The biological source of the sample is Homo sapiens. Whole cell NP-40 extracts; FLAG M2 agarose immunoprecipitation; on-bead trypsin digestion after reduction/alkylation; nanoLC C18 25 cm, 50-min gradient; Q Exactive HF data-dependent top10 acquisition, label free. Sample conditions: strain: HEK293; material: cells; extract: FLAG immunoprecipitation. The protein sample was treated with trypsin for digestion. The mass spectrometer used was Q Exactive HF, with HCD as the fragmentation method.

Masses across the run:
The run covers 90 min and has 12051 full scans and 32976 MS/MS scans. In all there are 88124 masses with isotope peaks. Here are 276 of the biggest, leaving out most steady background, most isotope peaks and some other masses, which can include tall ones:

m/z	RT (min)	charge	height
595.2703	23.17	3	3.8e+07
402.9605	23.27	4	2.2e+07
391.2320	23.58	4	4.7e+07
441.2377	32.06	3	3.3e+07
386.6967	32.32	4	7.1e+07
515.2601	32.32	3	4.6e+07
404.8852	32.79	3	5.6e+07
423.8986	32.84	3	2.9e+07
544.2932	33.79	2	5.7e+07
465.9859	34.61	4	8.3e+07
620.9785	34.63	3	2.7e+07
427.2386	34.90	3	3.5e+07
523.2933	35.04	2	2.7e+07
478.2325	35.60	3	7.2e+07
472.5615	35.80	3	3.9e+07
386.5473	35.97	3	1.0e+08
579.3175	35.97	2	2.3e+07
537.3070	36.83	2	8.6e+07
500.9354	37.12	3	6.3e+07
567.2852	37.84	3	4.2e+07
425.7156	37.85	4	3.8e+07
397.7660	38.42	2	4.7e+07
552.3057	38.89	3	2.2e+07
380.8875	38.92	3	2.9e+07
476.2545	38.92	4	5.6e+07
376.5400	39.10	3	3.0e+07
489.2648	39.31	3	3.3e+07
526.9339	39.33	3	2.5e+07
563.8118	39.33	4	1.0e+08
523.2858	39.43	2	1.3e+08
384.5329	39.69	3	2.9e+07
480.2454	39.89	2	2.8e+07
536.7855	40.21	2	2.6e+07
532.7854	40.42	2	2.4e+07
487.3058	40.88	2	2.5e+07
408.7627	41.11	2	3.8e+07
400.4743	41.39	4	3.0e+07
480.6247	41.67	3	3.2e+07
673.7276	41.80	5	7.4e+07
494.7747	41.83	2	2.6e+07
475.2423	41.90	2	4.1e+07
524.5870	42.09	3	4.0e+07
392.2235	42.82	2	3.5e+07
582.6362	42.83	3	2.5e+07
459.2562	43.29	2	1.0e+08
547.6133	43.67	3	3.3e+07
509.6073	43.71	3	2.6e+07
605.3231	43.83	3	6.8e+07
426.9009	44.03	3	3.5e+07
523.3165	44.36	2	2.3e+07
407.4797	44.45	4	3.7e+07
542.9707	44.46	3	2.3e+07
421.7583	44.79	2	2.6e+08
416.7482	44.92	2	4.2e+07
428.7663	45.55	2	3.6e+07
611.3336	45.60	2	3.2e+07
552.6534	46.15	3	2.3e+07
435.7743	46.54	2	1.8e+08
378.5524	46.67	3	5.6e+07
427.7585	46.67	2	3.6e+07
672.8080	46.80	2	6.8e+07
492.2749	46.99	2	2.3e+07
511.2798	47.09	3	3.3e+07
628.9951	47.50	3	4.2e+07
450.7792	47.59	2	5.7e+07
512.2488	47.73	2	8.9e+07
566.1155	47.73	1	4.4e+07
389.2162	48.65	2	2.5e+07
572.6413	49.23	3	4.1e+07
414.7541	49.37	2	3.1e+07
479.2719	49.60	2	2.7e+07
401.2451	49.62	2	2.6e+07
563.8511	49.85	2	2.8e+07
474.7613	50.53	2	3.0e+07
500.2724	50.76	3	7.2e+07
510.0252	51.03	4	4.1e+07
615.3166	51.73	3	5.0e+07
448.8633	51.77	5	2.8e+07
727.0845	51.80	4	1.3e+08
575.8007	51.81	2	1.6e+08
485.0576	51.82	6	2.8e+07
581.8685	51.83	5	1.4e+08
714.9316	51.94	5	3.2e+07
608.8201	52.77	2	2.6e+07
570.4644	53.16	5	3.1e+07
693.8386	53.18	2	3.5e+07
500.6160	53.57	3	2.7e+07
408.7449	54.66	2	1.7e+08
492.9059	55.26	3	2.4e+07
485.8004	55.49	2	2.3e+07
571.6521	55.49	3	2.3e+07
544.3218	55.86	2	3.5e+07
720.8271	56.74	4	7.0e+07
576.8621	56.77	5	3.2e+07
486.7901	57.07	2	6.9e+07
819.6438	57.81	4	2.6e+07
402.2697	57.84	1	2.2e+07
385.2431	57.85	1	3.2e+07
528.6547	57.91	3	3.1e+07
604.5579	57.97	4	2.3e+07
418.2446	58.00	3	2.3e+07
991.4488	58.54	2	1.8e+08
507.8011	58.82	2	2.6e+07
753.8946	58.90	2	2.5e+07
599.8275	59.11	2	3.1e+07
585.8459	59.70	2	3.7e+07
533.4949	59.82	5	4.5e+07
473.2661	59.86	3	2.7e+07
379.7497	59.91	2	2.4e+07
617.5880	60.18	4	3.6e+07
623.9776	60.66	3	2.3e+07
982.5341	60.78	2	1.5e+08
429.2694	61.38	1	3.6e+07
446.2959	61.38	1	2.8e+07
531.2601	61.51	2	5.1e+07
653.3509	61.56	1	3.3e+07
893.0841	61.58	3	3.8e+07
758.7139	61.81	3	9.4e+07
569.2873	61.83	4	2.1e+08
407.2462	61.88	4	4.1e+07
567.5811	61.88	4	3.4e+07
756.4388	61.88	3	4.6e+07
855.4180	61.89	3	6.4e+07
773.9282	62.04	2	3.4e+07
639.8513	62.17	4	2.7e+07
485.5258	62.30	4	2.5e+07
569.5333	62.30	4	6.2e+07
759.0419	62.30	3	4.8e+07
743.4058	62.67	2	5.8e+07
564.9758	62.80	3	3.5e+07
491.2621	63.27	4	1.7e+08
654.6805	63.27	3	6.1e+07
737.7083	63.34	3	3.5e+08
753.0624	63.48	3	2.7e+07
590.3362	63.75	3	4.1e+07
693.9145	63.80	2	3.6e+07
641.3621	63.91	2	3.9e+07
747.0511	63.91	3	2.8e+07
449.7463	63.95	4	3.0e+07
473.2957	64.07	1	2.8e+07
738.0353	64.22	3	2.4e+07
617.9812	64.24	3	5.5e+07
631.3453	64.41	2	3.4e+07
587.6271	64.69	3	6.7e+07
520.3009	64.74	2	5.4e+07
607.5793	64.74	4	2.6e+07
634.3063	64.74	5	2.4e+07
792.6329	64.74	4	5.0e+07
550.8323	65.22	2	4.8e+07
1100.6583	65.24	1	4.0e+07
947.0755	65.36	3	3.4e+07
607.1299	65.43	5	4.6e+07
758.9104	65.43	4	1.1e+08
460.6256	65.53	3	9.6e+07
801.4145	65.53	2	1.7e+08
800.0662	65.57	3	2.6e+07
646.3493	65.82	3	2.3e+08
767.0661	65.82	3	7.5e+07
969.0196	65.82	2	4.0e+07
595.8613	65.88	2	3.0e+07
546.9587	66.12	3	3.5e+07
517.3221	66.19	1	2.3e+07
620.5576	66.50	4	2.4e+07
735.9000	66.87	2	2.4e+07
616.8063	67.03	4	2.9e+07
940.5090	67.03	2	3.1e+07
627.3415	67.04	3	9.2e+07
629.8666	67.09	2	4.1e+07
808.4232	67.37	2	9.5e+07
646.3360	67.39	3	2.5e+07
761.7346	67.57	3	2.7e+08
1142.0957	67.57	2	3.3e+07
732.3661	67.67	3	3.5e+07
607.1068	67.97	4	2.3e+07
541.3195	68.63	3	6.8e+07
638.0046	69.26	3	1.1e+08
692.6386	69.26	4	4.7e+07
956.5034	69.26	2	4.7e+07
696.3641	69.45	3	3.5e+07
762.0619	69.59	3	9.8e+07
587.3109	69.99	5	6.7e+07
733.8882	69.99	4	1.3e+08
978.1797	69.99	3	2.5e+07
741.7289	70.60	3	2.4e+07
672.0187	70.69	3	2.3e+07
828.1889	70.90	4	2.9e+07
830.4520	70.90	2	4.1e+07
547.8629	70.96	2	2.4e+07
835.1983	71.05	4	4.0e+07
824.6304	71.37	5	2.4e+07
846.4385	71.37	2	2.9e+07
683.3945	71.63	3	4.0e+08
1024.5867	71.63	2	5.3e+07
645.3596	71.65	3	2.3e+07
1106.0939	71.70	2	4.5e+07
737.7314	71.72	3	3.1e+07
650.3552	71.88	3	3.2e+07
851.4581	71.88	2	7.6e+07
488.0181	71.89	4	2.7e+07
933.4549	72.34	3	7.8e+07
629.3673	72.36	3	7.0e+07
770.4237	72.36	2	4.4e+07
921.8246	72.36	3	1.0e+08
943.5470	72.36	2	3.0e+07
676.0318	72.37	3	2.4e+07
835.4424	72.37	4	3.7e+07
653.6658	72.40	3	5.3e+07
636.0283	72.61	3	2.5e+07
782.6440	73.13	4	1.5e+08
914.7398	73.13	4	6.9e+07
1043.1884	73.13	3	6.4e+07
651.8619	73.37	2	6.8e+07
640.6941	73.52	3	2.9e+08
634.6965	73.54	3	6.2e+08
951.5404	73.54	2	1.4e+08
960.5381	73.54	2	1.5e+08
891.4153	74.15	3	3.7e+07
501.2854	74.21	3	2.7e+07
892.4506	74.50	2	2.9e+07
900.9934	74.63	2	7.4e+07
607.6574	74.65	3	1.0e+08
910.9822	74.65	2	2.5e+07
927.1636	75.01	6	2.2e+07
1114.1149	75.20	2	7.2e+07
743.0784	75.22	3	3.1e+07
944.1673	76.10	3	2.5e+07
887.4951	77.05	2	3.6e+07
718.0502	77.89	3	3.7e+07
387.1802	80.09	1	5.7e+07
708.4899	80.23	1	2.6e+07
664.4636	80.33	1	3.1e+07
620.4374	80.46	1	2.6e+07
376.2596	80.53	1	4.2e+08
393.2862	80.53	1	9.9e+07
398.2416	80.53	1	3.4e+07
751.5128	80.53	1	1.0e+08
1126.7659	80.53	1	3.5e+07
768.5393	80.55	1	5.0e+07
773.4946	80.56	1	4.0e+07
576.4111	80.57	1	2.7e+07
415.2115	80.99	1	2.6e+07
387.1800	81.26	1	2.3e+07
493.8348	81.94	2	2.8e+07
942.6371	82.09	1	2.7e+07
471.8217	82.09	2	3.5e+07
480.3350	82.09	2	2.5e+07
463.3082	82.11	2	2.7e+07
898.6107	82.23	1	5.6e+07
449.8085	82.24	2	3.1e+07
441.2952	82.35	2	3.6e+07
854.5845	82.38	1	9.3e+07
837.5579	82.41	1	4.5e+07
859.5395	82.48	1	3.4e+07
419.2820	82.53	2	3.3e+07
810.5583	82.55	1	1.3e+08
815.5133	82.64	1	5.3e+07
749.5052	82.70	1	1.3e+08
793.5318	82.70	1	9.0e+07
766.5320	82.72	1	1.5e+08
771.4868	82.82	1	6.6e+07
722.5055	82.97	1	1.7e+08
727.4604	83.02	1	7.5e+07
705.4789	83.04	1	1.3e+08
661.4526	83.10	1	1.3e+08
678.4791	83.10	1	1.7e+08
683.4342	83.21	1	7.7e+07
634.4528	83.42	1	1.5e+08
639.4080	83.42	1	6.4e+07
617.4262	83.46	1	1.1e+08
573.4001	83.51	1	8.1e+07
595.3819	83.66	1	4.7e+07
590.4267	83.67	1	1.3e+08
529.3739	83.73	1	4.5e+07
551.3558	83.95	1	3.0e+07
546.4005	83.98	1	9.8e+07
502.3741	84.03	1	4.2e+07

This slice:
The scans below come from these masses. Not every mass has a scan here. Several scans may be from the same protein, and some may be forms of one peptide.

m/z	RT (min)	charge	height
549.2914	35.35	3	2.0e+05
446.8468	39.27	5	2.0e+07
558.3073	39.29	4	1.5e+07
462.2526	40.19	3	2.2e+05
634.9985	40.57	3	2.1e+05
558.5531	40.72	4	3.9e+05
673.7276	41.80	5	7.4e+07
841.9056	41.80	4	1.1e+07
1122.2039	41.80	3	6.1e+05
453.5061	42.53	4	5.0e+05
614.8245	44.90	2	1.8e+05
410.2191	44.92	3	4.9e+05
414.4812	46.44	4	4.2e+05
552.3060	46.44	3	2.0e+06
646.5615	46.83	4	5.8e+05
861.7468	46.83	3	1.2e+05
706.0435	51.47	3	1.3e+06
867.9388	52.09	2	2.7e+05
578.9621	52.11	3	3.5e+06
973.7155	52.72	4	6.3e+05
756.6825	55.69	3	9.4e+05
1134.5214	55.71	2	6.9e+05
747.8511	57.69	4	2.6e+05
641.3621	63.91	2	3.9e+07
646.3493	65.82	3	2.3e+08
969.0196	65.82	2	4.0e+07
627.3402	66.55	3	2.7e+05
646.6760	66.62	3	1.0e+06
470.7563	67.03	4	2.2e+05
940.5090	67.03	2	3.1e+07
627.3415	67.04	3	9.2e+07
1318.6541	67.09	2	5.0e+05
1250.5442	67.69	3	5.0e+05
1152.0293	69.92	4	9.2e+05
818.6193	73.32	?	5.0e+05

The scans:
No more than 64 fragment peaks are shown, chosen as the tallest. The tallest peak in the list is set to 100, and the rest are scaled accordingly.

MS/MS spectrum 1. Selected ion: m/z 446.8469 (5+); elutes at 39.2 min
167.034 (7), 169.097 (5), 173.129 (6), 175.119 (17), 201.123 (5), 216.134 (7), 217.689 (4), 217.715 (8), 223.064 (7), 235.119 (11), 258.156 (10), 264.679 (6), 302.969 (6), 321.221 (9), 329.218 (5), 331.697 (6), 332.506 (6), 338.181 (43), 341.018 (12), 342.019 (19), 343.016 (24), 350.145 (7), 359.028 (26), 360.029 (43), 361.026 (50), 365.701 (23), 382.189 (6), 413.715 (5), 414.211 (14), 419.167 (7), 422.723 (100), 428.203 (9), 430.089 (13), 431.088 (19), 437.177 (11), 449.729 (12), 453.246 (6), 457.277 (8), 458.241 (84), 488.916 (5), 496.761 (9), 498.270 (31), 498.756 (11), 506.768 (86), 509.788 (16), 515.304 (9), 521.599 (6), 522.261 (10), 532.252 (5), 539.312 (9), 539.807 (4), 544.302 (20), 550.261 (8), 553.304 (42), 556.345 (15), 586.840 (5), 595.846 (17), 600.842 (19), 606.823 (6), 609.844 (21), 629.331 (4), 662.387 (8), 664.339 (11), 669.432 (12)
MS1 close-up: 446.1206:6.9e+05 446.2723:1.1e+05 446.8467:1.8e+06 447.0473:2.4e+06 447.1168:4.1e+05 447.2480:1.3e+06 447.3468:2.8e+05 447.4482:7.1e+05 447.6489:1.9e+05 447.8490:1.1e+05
Interpreted peaks: 175.119: y(1)+; 515.304: y(4)+; 258.156: y(4)++; 365.701: y(6)++; 422.723: y(7)++; 458.241: y(8)++; 506.768: y(9)++; 338.181: y(9)+++; 606.823: y(11)++; 664.339: y(12)++; 488.916: y(13)+++; 201.123: b(2)+; 329.218: b(3)+; 457.277: b(4)+; 556.345: b(5)+; 669.432: b(6)+; 509.788: b(9)++; 553.304: b(10)++; 609.844: b(11)++; 413.715: y(7)-H2O++; 414.211: y(7)-NH3++; 449.729: y(8)-NH3++; 544.302: b(10)-H2O++; 600.842: b(11)-H2O++; 173.129: a(2)+; 169.097: internal PA; 216.134: internal SK; 235.119: internal PH; 350.145: internal PHD; 437.177: internal PHDS; 550.261: internal PHDSL
Possible sequences:
#1 LSKQVLPHDSLPANSQPSRR, secure

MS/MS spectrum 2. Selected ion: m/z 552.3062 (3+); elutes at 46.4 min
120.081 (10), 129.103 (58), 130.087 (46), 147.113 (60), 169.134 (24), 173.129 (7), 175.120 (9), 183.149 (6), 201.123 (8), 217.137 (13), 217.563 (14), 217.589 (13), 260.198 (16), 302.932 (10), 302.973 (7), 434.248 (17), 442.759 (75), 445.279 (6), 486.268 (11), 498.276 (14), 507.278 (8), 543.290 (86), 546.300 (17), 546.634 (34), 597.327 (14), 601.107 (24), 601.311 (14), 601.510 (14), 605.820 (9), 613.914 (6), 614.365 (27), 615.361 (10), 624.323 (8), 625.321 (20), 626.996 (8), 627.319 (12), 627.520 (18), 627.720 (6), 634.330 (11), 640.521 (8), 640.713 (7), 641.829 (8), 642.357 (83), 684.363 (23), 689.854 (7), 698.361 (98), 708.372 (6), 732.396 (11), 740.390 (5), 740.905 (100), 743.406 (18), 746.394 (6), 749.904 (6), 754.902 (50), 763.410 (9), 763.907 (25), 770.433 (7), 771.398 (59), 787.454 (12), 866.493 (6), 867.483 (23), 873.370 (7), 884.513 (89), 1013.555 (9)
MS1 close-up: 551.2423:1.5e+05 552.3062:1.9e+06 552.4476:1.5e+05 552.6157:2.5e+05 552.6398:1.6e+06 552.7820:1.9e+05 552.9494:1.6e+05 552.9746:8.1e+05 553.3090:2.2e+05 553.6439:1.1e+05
Interpreted peaks: 147.113: y(1)+; 260.198: y(2)+; 445.279: y(4)+; 787.454: y(6)+; 884.513: y(7)+; 442.759: y(7)++; 1013.555: y(8)+; 507.278: y(8)++; 749.904: y(13)++; 486.268: b(4)+; 543.290: b(5)+; 642.357: b(6)+; 771.398: b(7)+; 605.820: b(10)++; 634.330: b(11)++; 698.361: b(12)++; 754.902: b(13)++; 129.103: y(1)-H2O+; 130.087: y(1)-NH3+; 770.433: y(6)-NH3+; 867.483: y(7)-NH3+; 434.248: y(7)-NH3++; 498.276: y(8)-H2O++; 684.363: y(12)-H2O++; 740.905: y(13)-H2O++; 689.854: b(12)-NH3++; 746.394: b(13)-NH3++; 614.365: a(6)+; 743.406: a(7)+; 546.300: precursor-H2O+++; 546.634: precursor-NH3+++; 173.129: internal LS-CO; 201.123: internal LS; 625.321: internal PWRGQ
Possible sequences:
#1 RLSEGVEPWRGQLK, secure

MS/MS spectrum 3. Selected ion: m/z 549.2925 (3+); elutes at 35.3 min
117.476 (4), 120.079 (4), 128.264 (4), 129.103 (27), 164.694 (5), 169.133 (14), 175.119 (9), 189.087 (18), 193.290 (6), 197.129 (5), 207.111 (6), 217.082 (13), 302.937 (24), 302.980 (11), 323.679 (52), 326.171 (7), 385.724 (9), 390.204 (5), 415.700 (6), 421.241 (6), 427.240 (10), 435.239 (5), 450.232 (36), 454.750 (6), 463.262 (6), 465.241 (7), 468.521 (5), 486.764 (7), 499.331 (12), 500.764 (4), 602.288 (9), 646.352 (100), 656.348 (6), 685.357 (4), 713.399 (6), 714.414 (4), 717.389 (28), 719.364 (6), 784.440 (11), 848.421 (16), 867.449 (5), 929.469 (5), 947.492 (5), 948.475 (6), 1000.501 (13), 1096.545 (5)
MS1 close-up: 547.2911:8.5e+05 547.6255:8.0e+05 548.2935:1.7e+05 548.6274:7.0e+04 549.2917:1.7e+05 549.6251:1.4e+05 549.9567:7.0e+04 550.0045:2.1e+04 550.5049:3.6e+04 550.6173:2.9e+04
Interpreted peaks: 175.119: y(1)+; 450.232: y(4)+; 646.352: y(6)+; 323.679: y(6)++; 717.389: y(7)+; 848.421: y(8)+; 947.492: y(9)+; 217.082: b(2)+; 929.469: b(8)+; 465.241: b(8)++; 1000.501: b(9)+; 500.764: b(9)++; 189.087: a(2)+; 169.133: internal PV-CO; 197.129: internal PV; 326.171: internal PEV
Possible sequences:
#1 SEKKPEVMAPVSSTR, secure

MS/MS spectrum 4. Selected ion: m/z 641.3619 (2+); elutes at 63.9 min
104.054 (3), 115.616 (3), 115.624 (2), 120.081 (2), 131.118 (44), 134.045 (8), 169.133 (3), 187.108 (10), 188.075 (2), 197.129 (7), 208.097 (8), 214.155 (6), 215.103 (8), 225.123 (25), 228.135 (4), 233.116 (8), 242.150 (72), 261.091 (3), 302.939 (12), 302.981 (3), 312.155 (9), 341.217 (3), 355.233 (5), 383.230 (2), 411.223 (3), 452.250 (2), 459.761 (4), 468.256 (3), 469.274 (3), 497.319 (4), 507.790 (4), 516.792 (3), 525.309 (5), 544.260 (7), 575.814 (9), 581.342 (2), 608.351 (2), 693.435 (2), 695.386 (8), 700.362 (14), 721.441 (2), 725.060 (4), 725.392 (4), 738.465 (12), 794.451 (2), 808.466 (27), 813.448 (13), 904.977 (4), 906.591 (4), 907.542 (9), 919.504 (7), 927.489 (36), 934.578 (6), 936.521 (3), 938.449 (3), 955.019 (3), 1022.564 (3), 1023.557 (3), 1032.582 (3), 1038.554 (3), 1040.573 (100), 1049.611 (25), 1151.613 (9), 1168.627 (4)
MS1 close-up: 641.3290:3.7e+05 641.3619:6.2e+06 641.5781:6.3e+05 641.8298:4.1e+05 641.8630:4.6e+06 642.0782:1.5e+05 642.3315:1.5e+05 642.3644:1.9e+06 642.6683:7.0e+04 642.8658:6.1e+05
Interpreted peaks: 134.045: y(1)+; 233.116: y(2)+; 544.260: y(5)+; 700.362: y(6)+; 813.448: y(7)+; 927.489: y(8)+; 1040.573: y(9)+; 1168.627: y(10)+; 242.150: b(2)+; 355.233: b(3)+; 469.274: b(4)+; 738.465: b(6)+; 934.578: b(8)+; 1049.611: b(9)+; 525.309: b(9)++; 215.103: y(2)-H2O+; 1022.564: y(9)-H2O+; 1023.557: y(9)-NH3+; 1151.613: y(10)-NH3+; 575.814: y(10)-H2O++; 225.123: b(2)-NH3+; 452.250: b(4)-NH3+; 721.441: b(6)-NH3+; 1032.582: b(9)-NH3+; 516.792: b(9)-NH3++; 214.155: a(2)+; 906.591: a(8)+; 169.133: internal PV-CO; 197.129: internal PV; 228.135: internal LN; 312.155: internal PVD; 341.217: internal LNL; 411.223: internal PVDV; 468.256: internal RPVD; 497.319: internal LNLR
Possible sequences:
#1 LQLNLRPVDVD, secure

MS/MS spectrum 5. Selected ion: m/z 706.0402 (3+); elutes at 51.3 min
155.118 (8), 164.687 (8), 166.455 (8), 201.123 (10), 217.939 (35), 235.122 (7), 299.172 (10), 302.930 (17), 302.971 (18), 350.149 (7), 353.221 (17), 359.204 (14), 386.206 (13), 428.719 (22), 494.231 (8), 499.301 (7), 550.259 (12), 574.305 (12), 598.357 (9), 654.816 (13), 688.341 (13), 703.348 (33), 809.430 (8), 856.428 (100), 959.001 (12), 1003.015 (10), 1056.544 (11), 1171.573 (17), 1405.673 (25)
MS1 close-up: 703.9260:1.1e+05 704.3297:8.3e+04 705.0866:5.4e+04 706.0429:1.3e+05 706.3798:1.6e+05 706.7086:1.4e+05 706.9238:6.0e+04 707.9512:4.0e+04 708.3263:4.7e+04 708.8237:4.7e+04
Interpreted peaks: 359.204: y(3)+; 574.305: y(5)+; 688.341: y(6)+; 856.428: y(8)+; 428.719: y(8)++; 1056.544: y(10)+; 1171.573: y(11)+; 654.816: y(12)++; 1405.673: y(13)+; 703.348: y(13)++; 809.430: y(15)++; 201.123: b(2)+; 598.357: b(5)+; 353.221: b(3)-H2O+; 235.122: internal PH; 299.172: internal K[Acetyl]Q; 350.149: internal PHD; 386.206: internal SK[Acetyl]Q; 550.259: internal PHDSL
Possible sequences:
#1 LSK[Acetyl]QVLPHDSLPANSQPSR, favoured
#2 [Acetyl]-LSKQVLPHDSLPANSQPSR, outside chance
These differ only in where the modification sits.

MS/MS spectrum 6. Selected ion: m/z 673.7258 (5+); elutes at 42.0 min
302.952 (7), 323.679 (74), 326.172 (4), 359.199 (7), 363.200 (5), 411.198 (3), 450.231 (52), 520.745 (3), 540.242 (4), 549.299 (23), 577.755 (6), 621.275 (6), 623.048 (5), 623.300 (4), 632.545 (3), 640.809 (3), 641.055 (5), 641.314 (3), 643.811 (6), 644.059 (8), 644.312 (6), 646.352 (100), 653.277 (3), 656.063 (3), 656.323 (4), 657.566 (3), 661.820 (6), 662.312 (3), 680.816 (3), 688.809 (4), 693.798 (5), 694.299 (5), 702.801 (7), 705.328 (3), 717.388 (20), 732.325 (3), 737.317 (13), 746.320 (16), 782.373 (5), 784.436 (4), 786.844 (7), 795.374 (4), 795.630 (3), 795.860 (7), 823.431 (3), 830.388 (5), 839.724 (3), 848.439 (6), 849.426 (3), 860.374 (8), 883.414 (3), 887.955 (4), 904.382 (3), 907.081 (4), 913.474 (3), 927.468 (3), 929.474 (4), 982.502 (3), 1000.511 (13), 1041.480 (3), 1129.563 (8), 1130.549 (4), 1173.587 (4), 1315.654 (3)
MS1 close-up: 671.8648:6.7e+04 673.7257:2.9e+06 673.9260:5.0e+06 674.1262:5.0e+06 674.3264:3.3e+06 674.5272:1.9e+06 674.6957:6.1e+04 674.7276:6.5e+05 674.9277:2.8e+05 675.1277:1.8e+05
Relative to scan 3, the neutral mass is about 1718.74 Da heavier. The peaks in common include scan 3's y(4)+, y(6)+, y(6)++, y(7)+ and y(8)+.
Interpreted peaks: 363.200: y(3)+; 450.231: y(4)+; 549.299: y(5)+; 646.352: y(6)+; 323.679: y(6)++; 717.388: y(7)+; 359.199: y(7)++; 848.439: y(8)+; 1173.587: y(11)+; 823.431: y(15)++; 887.955: y(16)++; 656.323: y(29)^5; 411.198: b(4)+; 540.242: b(5)+; 782.373: b(7)+; 577.755: b(10)++; 621.275: b(11)++; 702.801: b(12)++; 746.320: b(13)++; 795.860: b(14)++; 860.374: b(15)++; 839.724: b(22)+++; 883.414: b(23)+++; 907.081: b(24)+++; 929.474: y(9)-H2O+; 693.798: b(12)-H2O++; 694.299: b(12)-NH3++; 737.317: b(13)-H2O++; 786.844: b(14)-H2O++; 326.172: internal PEV
Possible sequences:
#1 SVSHENKEQDSYSVESEKKPEVMAPVSSTR, secure

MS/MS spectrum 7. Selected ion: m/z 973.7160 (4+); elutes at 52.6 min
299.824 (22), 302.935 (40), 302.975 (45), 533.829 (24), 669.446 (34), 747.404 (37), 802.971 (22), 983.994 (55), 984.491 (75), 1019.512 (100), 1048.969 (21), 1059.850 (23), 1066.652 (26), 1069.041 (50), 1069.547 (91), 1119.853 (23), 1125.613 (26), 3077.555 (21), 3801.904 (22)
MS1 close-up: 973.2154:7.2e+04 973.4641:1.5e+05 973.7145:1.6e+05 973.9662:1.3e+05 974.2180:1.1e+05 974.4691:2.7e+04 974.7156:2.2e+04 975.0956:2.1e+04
Interpreted peaks: 669.446: y(5)+; 1066.652: y(9)+; 533.829: y(9)++; 747.404: y(13)++; 983.994: y(17)++; 1019.512: y(18)++; 1069.041: y(19)++; 1125.613: y(20)++; 984.491: y(17)++ isotope; 1069.547: y(19)++ isotope
Possible sequences:
#1 SEATQEQYTESEEQLVASEEQPSQDGKPDLPKRR picked at isotope +2, uncertain

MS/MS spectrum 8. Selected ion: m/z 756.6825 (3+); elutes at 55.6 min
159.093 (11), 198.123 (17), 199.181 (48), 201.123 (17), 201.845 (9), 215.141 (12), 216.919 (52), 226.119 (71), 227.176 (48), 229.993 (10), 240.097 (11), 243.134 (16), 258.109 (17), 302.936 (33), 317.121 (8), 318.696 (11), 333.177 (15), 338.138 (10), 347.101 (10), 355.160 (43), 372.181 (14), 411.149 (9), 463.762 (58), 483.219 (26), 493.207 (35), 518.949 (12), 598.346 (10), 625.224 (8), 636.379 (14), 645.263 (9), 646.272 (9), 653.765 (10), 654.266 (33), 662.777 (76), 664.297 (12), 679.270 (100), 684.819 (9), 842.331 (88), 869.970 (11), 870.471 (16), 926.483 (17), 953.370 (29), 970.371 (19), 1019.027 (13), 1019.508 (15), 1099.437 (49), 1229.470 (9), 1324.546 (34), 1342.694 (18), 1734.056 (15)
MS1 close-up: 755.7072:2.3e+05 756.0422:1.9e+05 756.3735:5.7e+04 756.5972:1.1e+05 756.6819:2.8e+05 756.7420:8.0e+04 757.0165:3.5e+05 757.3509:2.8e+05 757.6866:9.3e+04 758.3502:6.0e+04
Interpreted peaks: 333.177: y(3)+; 493.207: y(4)+; 679.270: y(6)+; 842.331: y(7)+; 1099.437: y(9)+; 1324.546: y(11)+; 662.777: y(11)++; 227.176: b(2)+; 598.346: b(5)+; 953.370: y(8)-NH3+; 653.765: y(11)-H2O++; 654.266: y(11)-NH3++; 926.483: b(9)-H2O+; 199.181: a(2)+; 198.123: internal PQ-CO; 215.141: internal LE-CO; 226.119: internal PQ; 240.097: internal QE-H2O; 243.134: internal LE; 258.109: internal QE; 347.101: internal GEC[Carbamidomethyl]; 355.160: internal PQE; 483.219: internal PQEQ
Possible sequences:
#1 LLLEETSSAPQEQYGEC[Carbamidomethyl]GEK, probable

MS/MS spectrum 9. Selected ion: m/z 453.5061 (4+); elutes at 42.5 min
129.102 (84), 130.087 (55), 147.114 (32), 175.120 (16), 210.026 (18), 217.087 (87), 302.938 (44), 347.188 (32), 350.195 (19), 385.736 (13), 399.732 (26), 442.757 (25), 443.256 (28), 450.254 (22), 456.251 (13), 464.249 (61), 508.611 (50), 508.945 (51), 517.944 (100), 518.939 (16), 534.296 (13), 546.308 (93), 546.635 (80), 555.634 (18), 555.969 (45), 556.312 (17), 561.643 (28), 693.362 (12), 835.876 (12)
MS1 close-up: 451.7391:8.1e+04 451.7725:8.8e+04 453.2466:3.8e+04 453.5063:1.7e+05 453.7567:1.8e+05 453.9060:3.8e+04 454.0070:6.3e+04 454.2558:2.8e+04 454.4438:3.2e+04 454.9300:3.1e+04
Interpreted peaks: 147.114: y(1)+; 442.757: y(7)++; 693.362: y(12)++; 350.195: b(6)++; 399.732: b(7)++; 464.249: b(8)++; 456.251: b(11)+++; 517.944: b(13)+++; 555.634: b(14)+++; 129.102: y(1)-H2O+; 130.087: y(1)-NH3+; 443.256: y(7)++ isotope
Possible sequences:
#1 RRLSEGVEPWRGQLK, secure

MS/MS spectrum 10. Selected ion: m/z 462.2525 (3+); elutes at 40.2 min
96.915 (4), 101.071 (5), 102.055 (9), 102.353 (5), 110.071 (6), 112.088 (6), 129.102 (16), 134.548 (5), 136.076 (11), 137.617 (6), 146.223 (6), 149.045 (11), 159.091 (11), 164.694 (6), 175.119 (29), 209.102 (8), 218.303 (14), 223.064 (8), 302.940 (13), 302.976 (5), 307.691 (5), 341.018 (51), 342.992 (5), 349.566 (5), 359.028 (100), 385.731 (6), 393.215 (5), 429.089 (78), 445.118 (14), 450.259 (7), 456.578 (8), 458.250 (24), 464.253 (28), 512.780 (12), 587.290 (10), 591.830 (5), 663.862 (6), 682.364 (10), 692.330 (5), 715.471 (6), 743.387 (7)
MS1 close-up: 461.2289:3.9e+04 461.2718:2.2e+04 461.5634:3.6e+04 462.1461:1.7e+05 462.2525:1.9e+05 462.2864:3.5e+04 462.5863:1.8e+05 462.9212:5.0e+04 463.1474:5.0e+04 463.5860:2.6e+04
Interpreted peaks: 175.119: y(1)+; 458.250: y(3)+; 587.290: y(4)+; 743.387: y(6)+; 464.253: b(8)++; 512.780: b(9)++; 682.364: b(6)-NH3+; 456.578: precursor-NH3+++; 102.055: immonium E; 112.088: immonium R-NH3; 159.091: immonium W
Possible sequences:
#1 RRLSEGVEPWR, secure

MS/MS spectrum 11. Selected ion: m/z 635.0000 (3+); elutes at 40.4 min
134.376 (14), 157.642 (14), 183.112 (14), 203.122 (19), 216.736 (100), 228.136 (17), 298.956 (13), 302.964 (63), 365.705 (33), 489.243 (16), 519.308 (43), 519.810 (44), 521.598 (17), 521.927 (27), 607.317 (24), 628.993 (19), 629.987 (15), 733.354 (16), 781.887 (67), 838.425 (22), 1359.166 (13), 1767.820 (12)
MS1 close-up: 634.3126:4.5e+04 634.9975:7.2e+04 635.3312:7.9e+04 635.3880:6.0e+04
Interpreted peaks: 365.705: y(6)++; 607.317: y(11)++; 733.354: y(13)++; 781.887: y(14)++; 838.425: y(15)++; 228.136: b(2)+; 628.993: precursor-H2O+++
Possible sequences:
#1 QVLPHDSLPAN[Deamidated]SQPSRR, favoured
#2 QVLPHDSLPANSQ[Deamidated]PSRR, outside chance
These differ only in where the modification sits.

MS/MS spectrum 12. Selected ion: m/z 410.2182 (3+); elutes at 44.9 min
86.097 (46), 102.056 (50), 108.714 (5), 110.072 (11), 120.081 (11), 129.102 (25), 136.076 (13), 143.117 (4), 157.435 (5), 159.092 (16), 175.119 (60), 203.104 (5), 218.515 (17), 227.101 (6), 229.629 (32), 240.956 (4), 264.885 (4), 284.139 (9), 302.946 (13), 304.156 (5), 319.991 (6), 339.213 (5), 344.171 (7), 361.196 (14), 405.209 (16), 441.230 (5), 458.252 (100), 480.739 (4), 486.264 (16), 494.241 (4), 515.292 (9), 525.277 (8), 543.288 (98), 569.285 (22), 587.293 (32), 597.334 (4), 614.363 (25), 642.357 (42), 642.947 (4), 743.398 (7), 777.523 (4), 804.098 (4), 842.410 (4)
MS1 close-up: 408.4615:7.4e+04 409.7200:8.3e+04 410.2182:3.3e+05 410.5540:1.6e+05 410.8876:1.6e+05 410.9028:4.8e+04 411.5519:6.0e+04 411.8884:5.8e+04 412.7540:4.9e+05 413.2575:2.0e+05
Against scan 10, this peptide measures about 156.10 Da lighter. The peaks in common include that scan's y(1)+, y(3)+ and y(4)+.
Interpreted peaks: 175.119: y(1)+; 361.196: y(2)+; 458.252: y(3)+; 229.629: y(3)++; 587.293: y(4)+; 486.264: b(4)+; 543.288: b(5)+; 642.357: b(6)+; 344.171: y(2)-NH3+; 569.285: y(4)-H2O+; 339.213: b(3)-H2O+; 525.277: b(5)-H2O+; 515.292: a(5)+; 614.363: a(6)+; 227.101: internal EP; 284.139: internal PW; 86.097: immonium L/I; 102.056: immonium E; 159.092: immonium W
Possible sequences:
#1 RLSEGVEPWR, secure

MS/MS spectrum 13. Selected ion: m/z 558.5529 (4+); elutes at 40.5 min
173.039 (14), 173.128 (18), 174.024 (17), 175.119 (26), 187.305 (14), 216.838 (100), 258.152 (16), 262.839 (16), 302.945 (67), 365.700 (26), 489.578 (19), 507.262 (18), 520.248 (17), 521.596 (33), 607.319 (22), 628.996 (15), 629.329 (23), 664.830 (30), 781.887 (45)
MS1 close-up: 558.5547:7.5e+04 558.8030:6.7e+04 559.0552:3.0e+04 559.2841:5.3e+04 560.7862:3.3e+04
Compared with scan 1, this peptide measures about 0.98 Da heavier. The peaks in common include that scan's y(1)+, y(4)++ and y(6)++. Shifted by that mass, divided by the ion's charge: scan 1's y(9)++ to 507.262, y(11)++ to 607.319, y(12)++ to 664.830.
Interpreted peaks: 175.119: y(1)+; 258.152: y(4)++; 365.700: y(6)++; 507.262: y(9)++; 607.319: y(11)++; 664.830: y(12)++; 781.887: y(14)++; 521.596: y(14)+++; 173.128: a(2)+
Possible sequences:
#1 LSKQVLPHDSLPAN[Deamidated]SQPSRR, favoured
#2 LSKQVLPHDSLPANSQ[Deamidated]PSRR, outside chance
These differ only in where the modification sits.

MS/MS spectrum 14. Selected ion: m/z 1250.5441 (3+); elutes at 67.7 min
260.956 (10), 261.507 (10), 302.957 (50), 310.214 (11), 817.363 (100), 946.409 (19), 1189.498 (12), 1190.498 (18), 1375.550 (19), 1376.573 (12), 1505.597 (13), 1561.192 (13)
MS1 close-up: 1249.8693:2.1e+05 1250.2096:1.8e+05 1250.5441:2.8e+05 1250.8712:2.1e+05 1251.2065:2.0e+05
Interpreted peaks: 817.363: y(6)+; 946.409: y(7)+; 1189.498: y(9)+; 1375.550: y(11)+; 310.214: internal PVI; 1190.498: y(9)+ isotope
Possible sequences:
#1 WTPVIVSNSVVSEEEEEEAEEGENEEPQC[Carbamidomethyl]QER picked at isotope +2, uncertain

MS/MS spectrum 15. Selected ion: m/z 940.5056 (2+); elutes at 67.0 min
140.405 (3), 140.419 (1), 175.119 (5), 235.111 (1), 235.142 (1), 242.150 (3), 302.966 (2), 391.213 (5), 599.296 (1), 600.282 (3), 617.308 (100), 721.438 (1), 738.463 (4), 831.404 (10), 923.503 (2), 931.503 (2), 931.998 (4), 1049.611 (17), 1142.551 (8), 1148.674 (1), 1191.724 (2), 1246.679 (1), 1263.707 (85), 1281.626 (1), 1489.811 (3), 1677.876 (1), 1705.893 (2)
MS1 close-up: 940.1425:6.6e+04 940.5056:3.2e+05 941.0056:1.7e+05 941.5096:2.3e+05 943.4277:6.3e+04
Compared with scan 4, the neutral mass is about 598.29 Da heavier. Recurring here: scan 4's b(2)+, b(6)+ and b(9)+. Shifted by that mass: that scan's y(2)+ to 831.404 (y(7)+ here), y(5)+ to 1142.551 (y(10)+ here).
Interpreted peaks: 175.119: y(1)+; 391.213: y(3)+; 617.308: y(5)+; 831.404: y(7)+; 1142.551: y(10)+; 242.150: b(2)+; 738.463: b(6)+; 1049.611: b(9)+; 1148.674: b(10)+; 1263.707: b(11)+; 1489.811: b(13)+; 1705.893: b(15)+; 599.296: y(5)-H2O+; 600.282: y(5)-NH3+; 1281.626: y(11)-NH3+; 721.438: b(6)-NH3+; 1246.679: b(11)-NH3+; 931.503: precursor-H2O++; 931.998: precursor-NH3++
Possible sequences:
#1 LQLNLRPVDVDPECLR, probable

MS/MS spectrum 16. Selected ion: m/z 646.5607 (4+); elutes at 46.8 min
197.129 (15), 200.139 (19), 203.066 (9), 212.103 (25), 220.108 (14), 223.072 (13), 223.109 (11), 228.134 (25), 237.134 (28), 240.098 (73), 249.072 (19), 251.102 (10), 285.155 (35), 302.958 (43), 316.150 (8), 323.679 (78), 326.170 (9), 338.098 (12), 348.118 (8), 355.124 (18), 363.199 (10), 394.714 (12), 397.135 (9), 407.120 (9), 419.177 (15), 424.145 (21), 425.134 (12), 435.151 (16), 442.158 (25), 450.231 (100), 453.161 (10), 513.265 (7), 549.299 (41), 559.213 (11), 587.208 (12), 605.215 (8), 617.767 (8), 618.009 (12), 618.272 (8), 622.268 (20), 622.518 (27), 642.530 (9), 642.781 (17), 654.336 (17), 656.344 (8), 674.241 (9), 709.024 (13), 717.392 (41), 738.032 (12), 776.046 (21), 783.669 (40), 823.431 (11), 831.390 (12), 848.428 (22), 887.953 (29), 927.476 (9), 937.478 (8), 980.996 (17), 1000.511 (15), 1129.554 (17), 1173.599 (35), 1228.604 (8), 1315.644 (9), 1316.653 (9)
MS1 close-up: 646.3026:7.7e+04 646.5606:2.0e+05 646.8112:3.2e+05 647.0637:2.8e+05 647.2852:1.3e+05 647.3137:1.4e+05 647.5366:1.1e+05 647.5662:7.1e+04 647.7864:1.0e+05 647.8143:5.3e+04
Relative to scan 6, the neutral mass is about 781.38 Da lighter. The peaks in common include that scan's y(4)+, y(5)+, y(6)++, y(7)+, y(8)+, y(11)+, y(15)++ and y(16)++.
Interpreted peaks: 363.199: y(3)+; 450.231: y(4)+; 549.299: y(5)+; 323.679: y(6)++; 717.392: y(7)+; 848.428: y(8)+; 1173.599: y(11)+; 823.431: y(15)++; 887.953: y(16)++; 980.996: y(18)++; 654.336: y(18)+++; 776.046: y(21)+++; 240.098: b(2)-H2O+; 355.124: b(3)-H2O+; 442.158: b(4)-H2O+; 605.215: b(5)-H2O+; 197.129: internal PV; 203.066: internal DS; 223.109: internal SY-CO; 251.102: internal SY; 316.150: internal SVE; 326.170: internal PEV; 453.161: internal DSYS
Possible sequences:
#1 EQDSYSVESEKKPEVMAPVSSTR, secure

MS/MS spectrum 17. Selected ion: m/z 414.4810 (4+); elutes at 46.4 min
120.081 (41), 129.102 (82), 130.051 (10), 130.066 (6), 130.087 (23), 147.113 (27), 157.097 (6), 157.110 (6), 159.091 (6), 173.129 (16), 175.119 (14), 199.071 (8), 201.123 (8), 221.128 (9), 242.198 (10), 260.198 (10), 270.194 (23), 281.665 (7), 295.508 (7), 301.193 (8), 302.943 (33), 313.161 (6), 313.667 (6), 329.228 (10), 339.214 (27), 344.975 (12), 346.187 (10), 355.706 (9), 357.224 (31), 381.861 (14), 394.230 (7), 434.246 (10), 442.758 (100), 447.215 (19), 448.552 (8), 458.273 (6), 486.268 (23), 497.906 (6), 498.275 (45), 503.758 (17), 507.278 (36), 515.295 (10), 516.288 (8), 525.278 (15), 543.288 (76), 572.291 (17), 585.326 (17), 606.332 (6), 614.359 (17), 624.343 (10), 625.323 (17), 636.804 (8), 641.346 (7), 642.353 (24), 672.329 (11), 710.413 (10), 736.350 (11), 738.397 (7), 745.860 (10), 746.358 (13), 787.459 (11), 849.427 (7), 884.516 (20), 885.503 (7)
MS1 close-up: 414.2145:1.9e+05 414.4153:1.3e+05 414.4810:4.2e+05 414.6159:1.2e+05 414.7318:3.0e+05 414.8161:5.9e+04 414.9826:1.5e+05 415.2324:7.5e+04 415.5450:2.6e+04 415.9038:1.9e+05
The same neutral mass as scan 2, in a different charge state and at about the same time. Shared peaks include that scan's b(5)+, b(6)+, y(1)+, y(2)+, y(6)+, y(7)+, y(7)++ and y(8)++.
Interpreted peaks: 147.113: y(1)+; 260.198: y(2)+; 301.193: y(5)++; 787.459: y(6)+; 394.230: y(6)++; 884.516: y(7)+; 442.758: y(7)++; 295.508: y(7)+++; 507.278: y(8)++; 585.326: y(10)++; 270.194: b(2)+; 357.224: b(3)+; 486.268: b(4)+; 543.288: b(5)+; 642.353: b(6)+; 129.102: y(1)-H2O+; 130.087: y(1)-NH3+; 434.246: y(7)-NH3++; 498.275: y(8)-H2O++; 339.214: b(3)-H2O+; 525.278: b(5)-H2O+; 624.343: b(6)-H2O+; 625.323: b(6)-NH3+; 242.198: a(2)+; 329.228: a(3)+; 458.273: a(4)+; 515.295: a(5)+; 614.359: a(6)+; 157.097: internal GV; 173.129: internal LS-CO; 201.123: internal LS; 159.091: immonium W
Possible sequences:
#1 RLSEGVEPWRGQLK, secure

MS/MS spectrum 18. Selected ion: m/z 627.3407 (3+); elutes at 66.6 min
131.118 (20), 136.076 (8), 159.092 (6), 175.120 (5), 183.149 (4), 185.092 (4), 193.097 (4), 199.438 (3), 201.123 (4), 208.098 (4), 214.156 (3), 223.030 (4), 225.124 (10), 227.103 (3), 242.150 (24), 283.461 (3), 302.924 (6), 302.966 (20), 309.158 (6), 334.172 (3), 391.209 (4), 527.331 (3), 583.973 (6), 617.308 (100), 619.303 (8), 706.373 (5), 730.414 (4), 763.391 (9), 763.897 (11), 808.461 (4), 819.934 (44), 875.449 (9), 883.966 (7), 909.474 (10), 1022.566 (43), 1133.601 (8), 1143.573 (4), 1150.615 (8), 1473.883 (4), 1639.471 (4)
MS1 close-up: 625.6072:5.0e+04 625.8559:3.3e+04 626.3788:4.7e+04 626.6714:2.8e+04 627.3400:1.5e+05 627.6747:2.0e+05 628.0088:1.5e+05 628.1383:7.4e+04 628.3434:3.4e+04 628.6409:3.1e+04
Same neutral mass as scan 15, in a different charge state and at about the same time. Recurring here: scan 15's b(2)+, y(1)+, y(3)+ and y(5)+.
Interpreted peaks: 175.120: y(1)+; 391.209: y(3)+; 617.308: y(5)+; 309.158: y(5)++; 706.373: y(12)++; 763.391: y(13)++; 819.934: y(14)++; 883.966: y(15)++; 242.150: b(2)+; 875.449: y(15)-NH3++; 225.124: b(2)-NH3+; 214.156: a(2)+; 227.103: internal PE; 763.897: y(13)++ isotope
Possible sequences:
#1 LQLNLRPVDVDPECLR, probable

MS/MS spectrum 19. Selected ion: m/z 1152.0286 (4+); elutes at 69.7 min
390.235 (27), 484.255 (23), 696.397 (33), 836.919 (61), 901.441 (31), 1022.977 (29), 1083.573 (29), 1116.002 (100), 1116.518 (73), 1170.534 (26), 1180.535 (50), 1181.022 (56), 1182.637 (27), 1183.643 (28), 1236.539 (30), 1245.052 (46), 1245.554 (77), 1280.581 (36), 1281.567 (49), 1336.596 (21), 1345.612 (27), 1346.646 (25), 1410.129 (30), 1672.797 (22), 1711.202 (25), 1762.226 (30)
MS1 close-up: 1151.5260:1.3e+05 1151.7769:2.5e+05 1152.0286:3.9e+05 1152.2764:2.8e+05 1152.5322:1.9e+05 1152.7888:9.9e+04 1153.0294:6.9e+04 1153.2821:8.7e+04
Interpreted peaks: 390.235: y(4)+; 1672.797: y(14)+; 836.919: y(14)++; 901.441: y(15)++; 1022.977: y(17)++; 1116.002: y(19)++; 1180.535: y(20)++; 1245.052: y(21)++; 1280.581: y(22)++; 1711.202: y(29)++; 484.255: b(4)+; 696.397: b(6)+; 1083.573: b(10)+; 1182.637: b(11)+; 1236.539: y(21)-NH3++; 1336.596: y(23)-NH3++; 1183.643: b(11)+ isotope; 1245.554: y(21)++ isotope
Possible sequences:
#1 WTPVIVSNSVVSEEEEEEAEEGENEEPQC[Carbamidomethyl]QERELEISVGK picked at isotope +2, probable

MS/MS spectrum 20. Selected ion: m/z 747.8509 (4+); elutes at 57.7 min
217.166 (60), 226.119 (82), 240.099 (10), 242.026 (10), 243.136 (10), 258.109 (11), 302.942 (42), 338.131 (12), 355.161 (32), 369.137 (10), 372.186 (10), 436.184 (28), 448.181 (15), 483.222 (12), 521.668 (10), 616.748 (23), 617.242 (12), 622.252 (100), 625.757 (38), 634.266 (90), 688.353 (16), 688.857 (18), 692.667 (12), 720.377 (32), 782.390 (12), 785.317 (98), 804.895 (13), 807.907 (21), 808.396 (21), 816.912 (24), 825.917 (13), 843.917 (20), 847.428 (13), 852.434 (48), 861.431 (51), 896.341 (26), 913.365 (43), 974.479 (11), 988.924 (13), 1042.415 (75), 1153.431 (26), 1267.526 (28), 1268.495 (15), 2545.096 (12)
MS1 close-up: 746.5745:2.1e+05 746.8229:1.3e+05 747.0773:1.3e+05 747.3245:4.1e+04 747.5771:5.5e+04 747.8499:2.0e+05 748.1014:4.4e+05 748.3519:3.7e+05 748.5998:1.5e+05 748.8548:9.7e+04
Interpreted peaks: 436.184: y(4)+; 622.252: y(6)+; 785.317: y(7)+; 913.365: y(8)+; 1042.415: y(9)+; 1267.526: y(11)+; 634.266: y(11)++; 688.353: b(12)++; 782.390: b(14)++; 825.917: b(15)++; 861.431: b(16)++; 692.667: b(19)+++; 896.341: y(8)-NH3+; 448.181: y(8)-H2O++; 1153.431: y(10)-NH3+; 625.757: y(11)-NH3++; 816.912: b(15)-H2O++; 852.434: b(16)-H2O++; 226.119: internal PQ; 240.099: internal QE-H2O; 243.136: internal LE; 258.109: internal QE; 355.161: internal PQE; 483.222: internal PQEQ; 688.857: b(12)++ isotope
Possible sequences:
#1 FGDKDSKLLLEETSSAPQEQYGECGEK, probable

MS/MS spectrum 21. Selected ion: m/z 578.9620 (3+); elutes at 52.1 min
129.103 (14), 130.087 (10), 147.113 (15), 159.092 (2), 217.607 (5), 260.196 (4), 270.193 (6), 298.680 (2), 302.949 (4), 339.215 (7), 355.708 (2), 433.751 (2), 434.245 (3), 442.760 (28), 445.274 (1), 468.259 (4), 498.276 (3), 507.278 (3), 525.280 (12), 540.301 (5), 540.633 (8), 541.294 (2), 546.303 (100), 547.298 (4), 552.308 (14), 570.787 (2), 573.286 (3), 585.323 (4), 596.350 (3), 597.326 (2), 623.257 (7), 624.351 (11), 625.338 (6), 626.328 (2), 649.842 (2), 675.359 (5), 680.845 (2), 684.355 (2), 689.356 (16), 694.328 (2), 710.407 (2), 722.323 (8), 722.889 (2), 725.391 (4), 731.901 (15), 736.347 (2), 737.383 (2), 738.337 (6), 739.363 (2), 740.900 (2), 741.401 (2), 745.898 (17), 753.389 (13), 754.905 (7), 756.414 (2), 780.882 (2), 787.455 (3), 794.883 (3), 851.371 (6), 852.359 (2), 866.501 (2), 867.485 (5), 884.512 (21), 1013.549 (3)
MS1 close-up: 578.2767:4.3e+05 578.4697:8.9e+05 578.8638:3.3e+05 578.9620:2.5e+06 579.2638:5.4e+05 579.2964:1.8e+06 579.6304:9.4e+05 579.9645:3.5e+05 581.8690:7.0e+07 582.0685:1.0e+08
Compared with scan 2, the neutral mass is about 79.97 Da heavier. Shared peaks include that scan's y(1)+, y(2)+, y(4)+, y(6)+, y(7)+, y(7)++, y(8)+ and y(8)++. Moved by the same mass, divided by the ion's charge: that scan's b(5)+ to 623.257, b(6)+ to 722.323, b(7)+ to 851.371, b(12)++ to 738.337, b(13)++ to 794.883.
Interpreted peaks: 147.113: y(1)+; 260.196: y(2)+; 445.274: y(4)+; 787.455: y(6)+; 884.512: y(7)+; 442.760: y(7)++; 1013.549: y(8)+; 507.278: y(8)++; 585.323: y(10)++; 649.842: y(11)++; 270.193: b(2)+; 623.257: b(5)+; 722.323: b(6)+; 851.371: b(7)+; 738.337: b(12)++; 794.883: b(13)++; 129.103: y(1)-H2O+; 130.087: y(1)-NH3+; 867.485: y(7)-NH3+; 434.245: y(7)-NH3++; 498.276: y(8)-H2O++; 684.355: y(12)-H3PO4++; 740.900: y(13)-H3PO4++; 780.882: y(13)-H2O++; 339.215: b(3)-H3PO4+; 468.259: b(4)-H3PO4+; 525.280: b(5)-H3PO4+; 624.351: b(6)-H3PO4+; 753.389: b(7)-H3PO4+; 689.356: b(12)-H3PO4++; 745.898: b(13)-H3PO4++; 694.328: a(6)+; 546.303: precursor-H3PO4+++; 573.286: precursor-NH3+++; 159.092: immonium W; 741.401: y(13)-H3PO4++ isotope
Possible sequences:
#1 RLS[Phospho]EGVEPWRGQLK, secure

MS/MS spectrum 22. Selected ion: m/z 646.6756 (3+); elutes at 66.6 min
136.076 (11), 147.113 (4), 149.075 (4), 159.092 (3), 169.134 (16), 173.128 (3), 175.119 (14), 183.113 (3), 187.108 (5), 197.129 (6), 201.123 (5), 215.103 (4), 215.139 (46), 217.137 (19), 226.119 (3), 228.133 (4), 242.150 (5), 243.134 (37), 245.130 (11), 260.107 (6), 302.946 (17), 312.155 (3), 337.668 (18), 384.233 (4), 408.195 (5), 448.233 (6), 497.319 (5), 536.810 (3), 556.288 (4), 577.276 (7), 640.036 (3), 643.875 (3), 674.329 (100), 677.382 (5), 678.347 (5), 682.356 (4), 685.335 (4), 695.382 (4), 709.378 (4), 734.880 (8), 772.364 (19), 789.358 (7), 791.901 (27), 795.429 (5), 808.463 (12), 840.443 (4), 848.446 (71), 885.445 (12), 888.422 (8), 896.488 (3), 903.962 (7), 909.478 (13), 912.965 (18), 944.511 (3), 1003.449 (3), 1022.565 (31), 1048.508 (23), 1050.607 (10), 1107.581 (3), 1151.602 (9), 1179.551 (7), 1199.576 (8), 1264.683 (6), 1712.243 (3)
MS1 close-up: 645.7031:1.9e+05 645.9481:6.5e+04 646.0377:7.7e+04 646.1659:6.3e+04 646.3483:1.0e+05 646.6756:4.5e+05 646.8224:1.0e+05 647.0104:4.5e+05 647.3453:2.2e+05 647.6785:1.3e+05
Interpreted peaks: 175.119: y(1)+; 448.233: y(3)+; 577.276: y(4)+; 674.329: y(5)+; 337.668: y(5)++; 789.358: y(6)+; 888.422: y(7)+; 1003.449: y(8)+; 1199.576: y(10)+; 678.347: y(11)++; 734.880: y(12)++; 791.901: y(13)++; 848.446: y(14)++; 912.965: y(15)++; 243.134: b(2)+; 1264.683: b(11)+; 903.962: y(15)-H2O++; 215.139: a(2)+; 169.134: internal PV-CO; 187.108: internal VD-CO; 197.129: internal PV; 215.103: internal VD; 228.133: internal LN; 312.155: internal PVD; 384.233: internal NLR; 497.319: internal LNLR
Possible sequences:
#1 LQ[Deamidated]LNLRPVDVDPEC[Carbamidomethyl]LR, secure

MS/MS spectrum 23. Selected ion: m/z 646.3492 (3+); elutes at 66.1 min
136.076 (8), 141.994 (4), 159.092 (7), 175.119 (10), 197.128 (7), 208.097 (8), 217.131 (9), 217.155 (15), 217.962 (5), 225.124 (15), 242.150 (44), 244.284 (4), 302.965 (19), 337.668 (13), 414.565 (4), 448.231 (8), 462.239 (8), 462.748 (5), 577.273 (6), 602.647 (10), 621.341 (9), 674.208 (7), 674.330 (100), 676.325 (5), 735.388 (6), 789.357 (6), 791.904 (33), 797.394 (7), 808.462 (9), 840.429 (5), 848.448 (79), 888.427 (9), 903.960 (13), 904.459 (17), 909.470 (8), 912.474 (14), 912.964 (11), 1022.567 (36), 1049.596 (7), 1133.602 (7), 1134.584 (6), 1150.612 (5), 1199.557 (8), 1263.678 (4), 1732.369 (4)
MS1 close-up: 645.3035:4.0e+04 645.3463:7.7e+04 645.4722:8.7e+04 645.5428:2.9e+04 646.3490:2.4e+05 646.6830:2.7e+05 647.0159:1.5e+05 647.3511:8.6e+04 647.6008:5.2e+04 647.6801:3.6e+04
Relative to scan 18, the neutral mass is about 57.03 Da heavier. The peaks in common include scan 18's b(2)+ and y(1)+. Shifted by that mass, divided by the ion's charge: that scan's y(3)+ to 448.231, y(5)+ to 674.330, y(5)++ to 337.668, y(13)++ to 791.904, y(14)++ to 848.448.
Interpreted peaks: 175.119: y(1)+; 448.231: y(3)+; 577.273: y(4)+; 674.330: y(5)+; 337.668: y(5)++; 789.357: y(6)+; 888.427: y(7)+; 1199.557: y(10)+; 791.904: y(13)++; 848.448: y(14)++; 912.474: y(15)++; 242.150: b(2)+; 1049.596: b(9)+; 903.960: y(15)-NH3++; 225.124: b(2)-NH3+; 197.128: internal PV; 904.459: y(15)-NH3++ isotope
Possible sequences:
#1 LQLNLRPVDVDPEC[Carbamidomethyl]LR, secure

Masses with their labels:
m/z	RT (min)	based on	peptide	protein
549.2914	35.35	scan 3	SEKKPEVMAPVSSTR	KAT6A
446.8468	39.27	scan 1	LSKQVLPHDSLPANSQPSRR	KAT6A
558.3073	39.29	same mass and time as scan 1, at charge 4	LSKQVLPHDSLPANSQPSRR	KAT6A
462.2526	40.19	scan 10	RRLSEGVEPWR	KAT6A
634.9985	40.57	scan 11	QVLPHDSLPAN[Deamidated]SQPSRR (site uncertain)	KAT6A
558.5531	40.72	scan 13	LSKQVLPHDSLPAN[Deamidated]SQPSRR (site uncertain)	KAT6A
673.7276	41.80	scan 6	SVSHENKEQDSYSVESEKKPEVMAPVSSTR	KAT6A
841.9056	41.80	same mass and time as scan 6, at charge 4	SVSHENKEQDSYSVESEKKPEVMAPVSSTR	KAT6A
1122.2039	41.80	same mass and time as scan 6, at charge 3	SVSHENKEQDSYSVESEKKPEVMAPVSSTR	KAT6A
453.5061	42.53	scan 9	RRLSEGVEPWRGQLK	KAT6A
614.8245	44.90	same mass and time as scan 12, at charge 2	RLSEGVEPWR	KAT6A
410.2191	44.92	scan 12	RLSEGVEPWR	KAT6A
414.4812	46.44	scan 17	RLSEGVEPWRGQLK	KAT6A
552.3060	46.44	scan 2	RLSEGVEPWRGQLK	KAT6A
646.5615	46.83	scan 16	EQDSYSVESEKKPEVMAPVSSTR	KAT6A
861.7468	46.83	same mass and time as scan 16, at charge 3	EQDSYSVESEKKPEVMAPVSSTR	KAT6A
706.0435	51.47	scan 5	LSK[Acetyl]QVLPHDSLPANSQPSR (site uncertain)	KAT6A
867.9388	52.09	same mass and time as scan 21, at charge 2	RLS[Phospho]EGVEPWRGQLK	KAT6A
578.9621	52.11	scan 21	RLS[Phospho]EGVEPWRGQLK	KAT6A
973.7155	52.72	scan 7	SEATQEQYTESEEQLVASEEQPSQDGKPDLPKRR picked at isotope +2 (uncertain)	KAT6A, if the peptide is right
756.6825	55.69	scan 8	LLLEETSSAPQEQYGEC[Carbamidomethyl]GEK	KAT6A
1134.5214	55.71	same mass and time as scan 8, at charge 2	LLLEETSSAPQEQYGEC[Carbamidomethyl]GEK	KAT6A
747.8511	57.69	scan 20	FGDKDSKLLLEETSSAPQEQYGECGEK	KAT6A
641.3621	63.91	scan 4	LQLNLRPVDVD	KAT6A
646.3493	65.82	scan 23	LQLNLRPVDVDPEC[Carbamidomethyl]LR	KAT6A
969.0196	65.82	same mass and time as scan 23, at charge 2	LQLNLRPVDVDPEC[Carbamidomethyl]LR	KAT6A
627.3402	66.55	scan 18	LQLNLRPVDVDPECLR	KAT6A
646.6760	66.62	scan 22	LQ[Deamidated]LNLRPVDVDPEC[Carbamidomethyl]LR	KAT6A
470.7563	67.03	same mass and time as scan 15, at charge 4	LQLNLRPVDVDPECLR	KAT6A
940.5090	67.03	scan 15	LQLNLRPVDVDPECLR	KAT6A
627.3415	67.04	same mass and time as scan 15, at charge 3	LQLNLRPVDVDPECLR	KAT6A
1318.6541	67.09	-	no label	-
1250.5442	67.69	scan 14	WTPVIVSNSVVSEEEEEEAEEGENEEPQC[Carbamidomethyl]QER picked at isotope +2 (uncertain)	KAT6A, if the peptide is right
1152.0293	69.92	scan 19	WTPVIVSNSVVSEEEEEEAEEGENEEPQC[Carbamidomethyl]QERELEISVGK picked at isotope +2	KAT6A
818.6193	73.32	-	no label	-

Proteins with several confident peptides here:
- Scans 1, 2, 3, 4, 5, 6, 8, 9, 10, 11, 12, 13, 15, 16, 17, 18, 19, 20, 21, 22 and 23: 15 peptides of Histone acetyltransferase KAT6A (KAT6A, Q92794). These scans cover residues 760-865, 879-905 and 938-952 of its 2004 residues. Scans 7 and 14 may belong here too.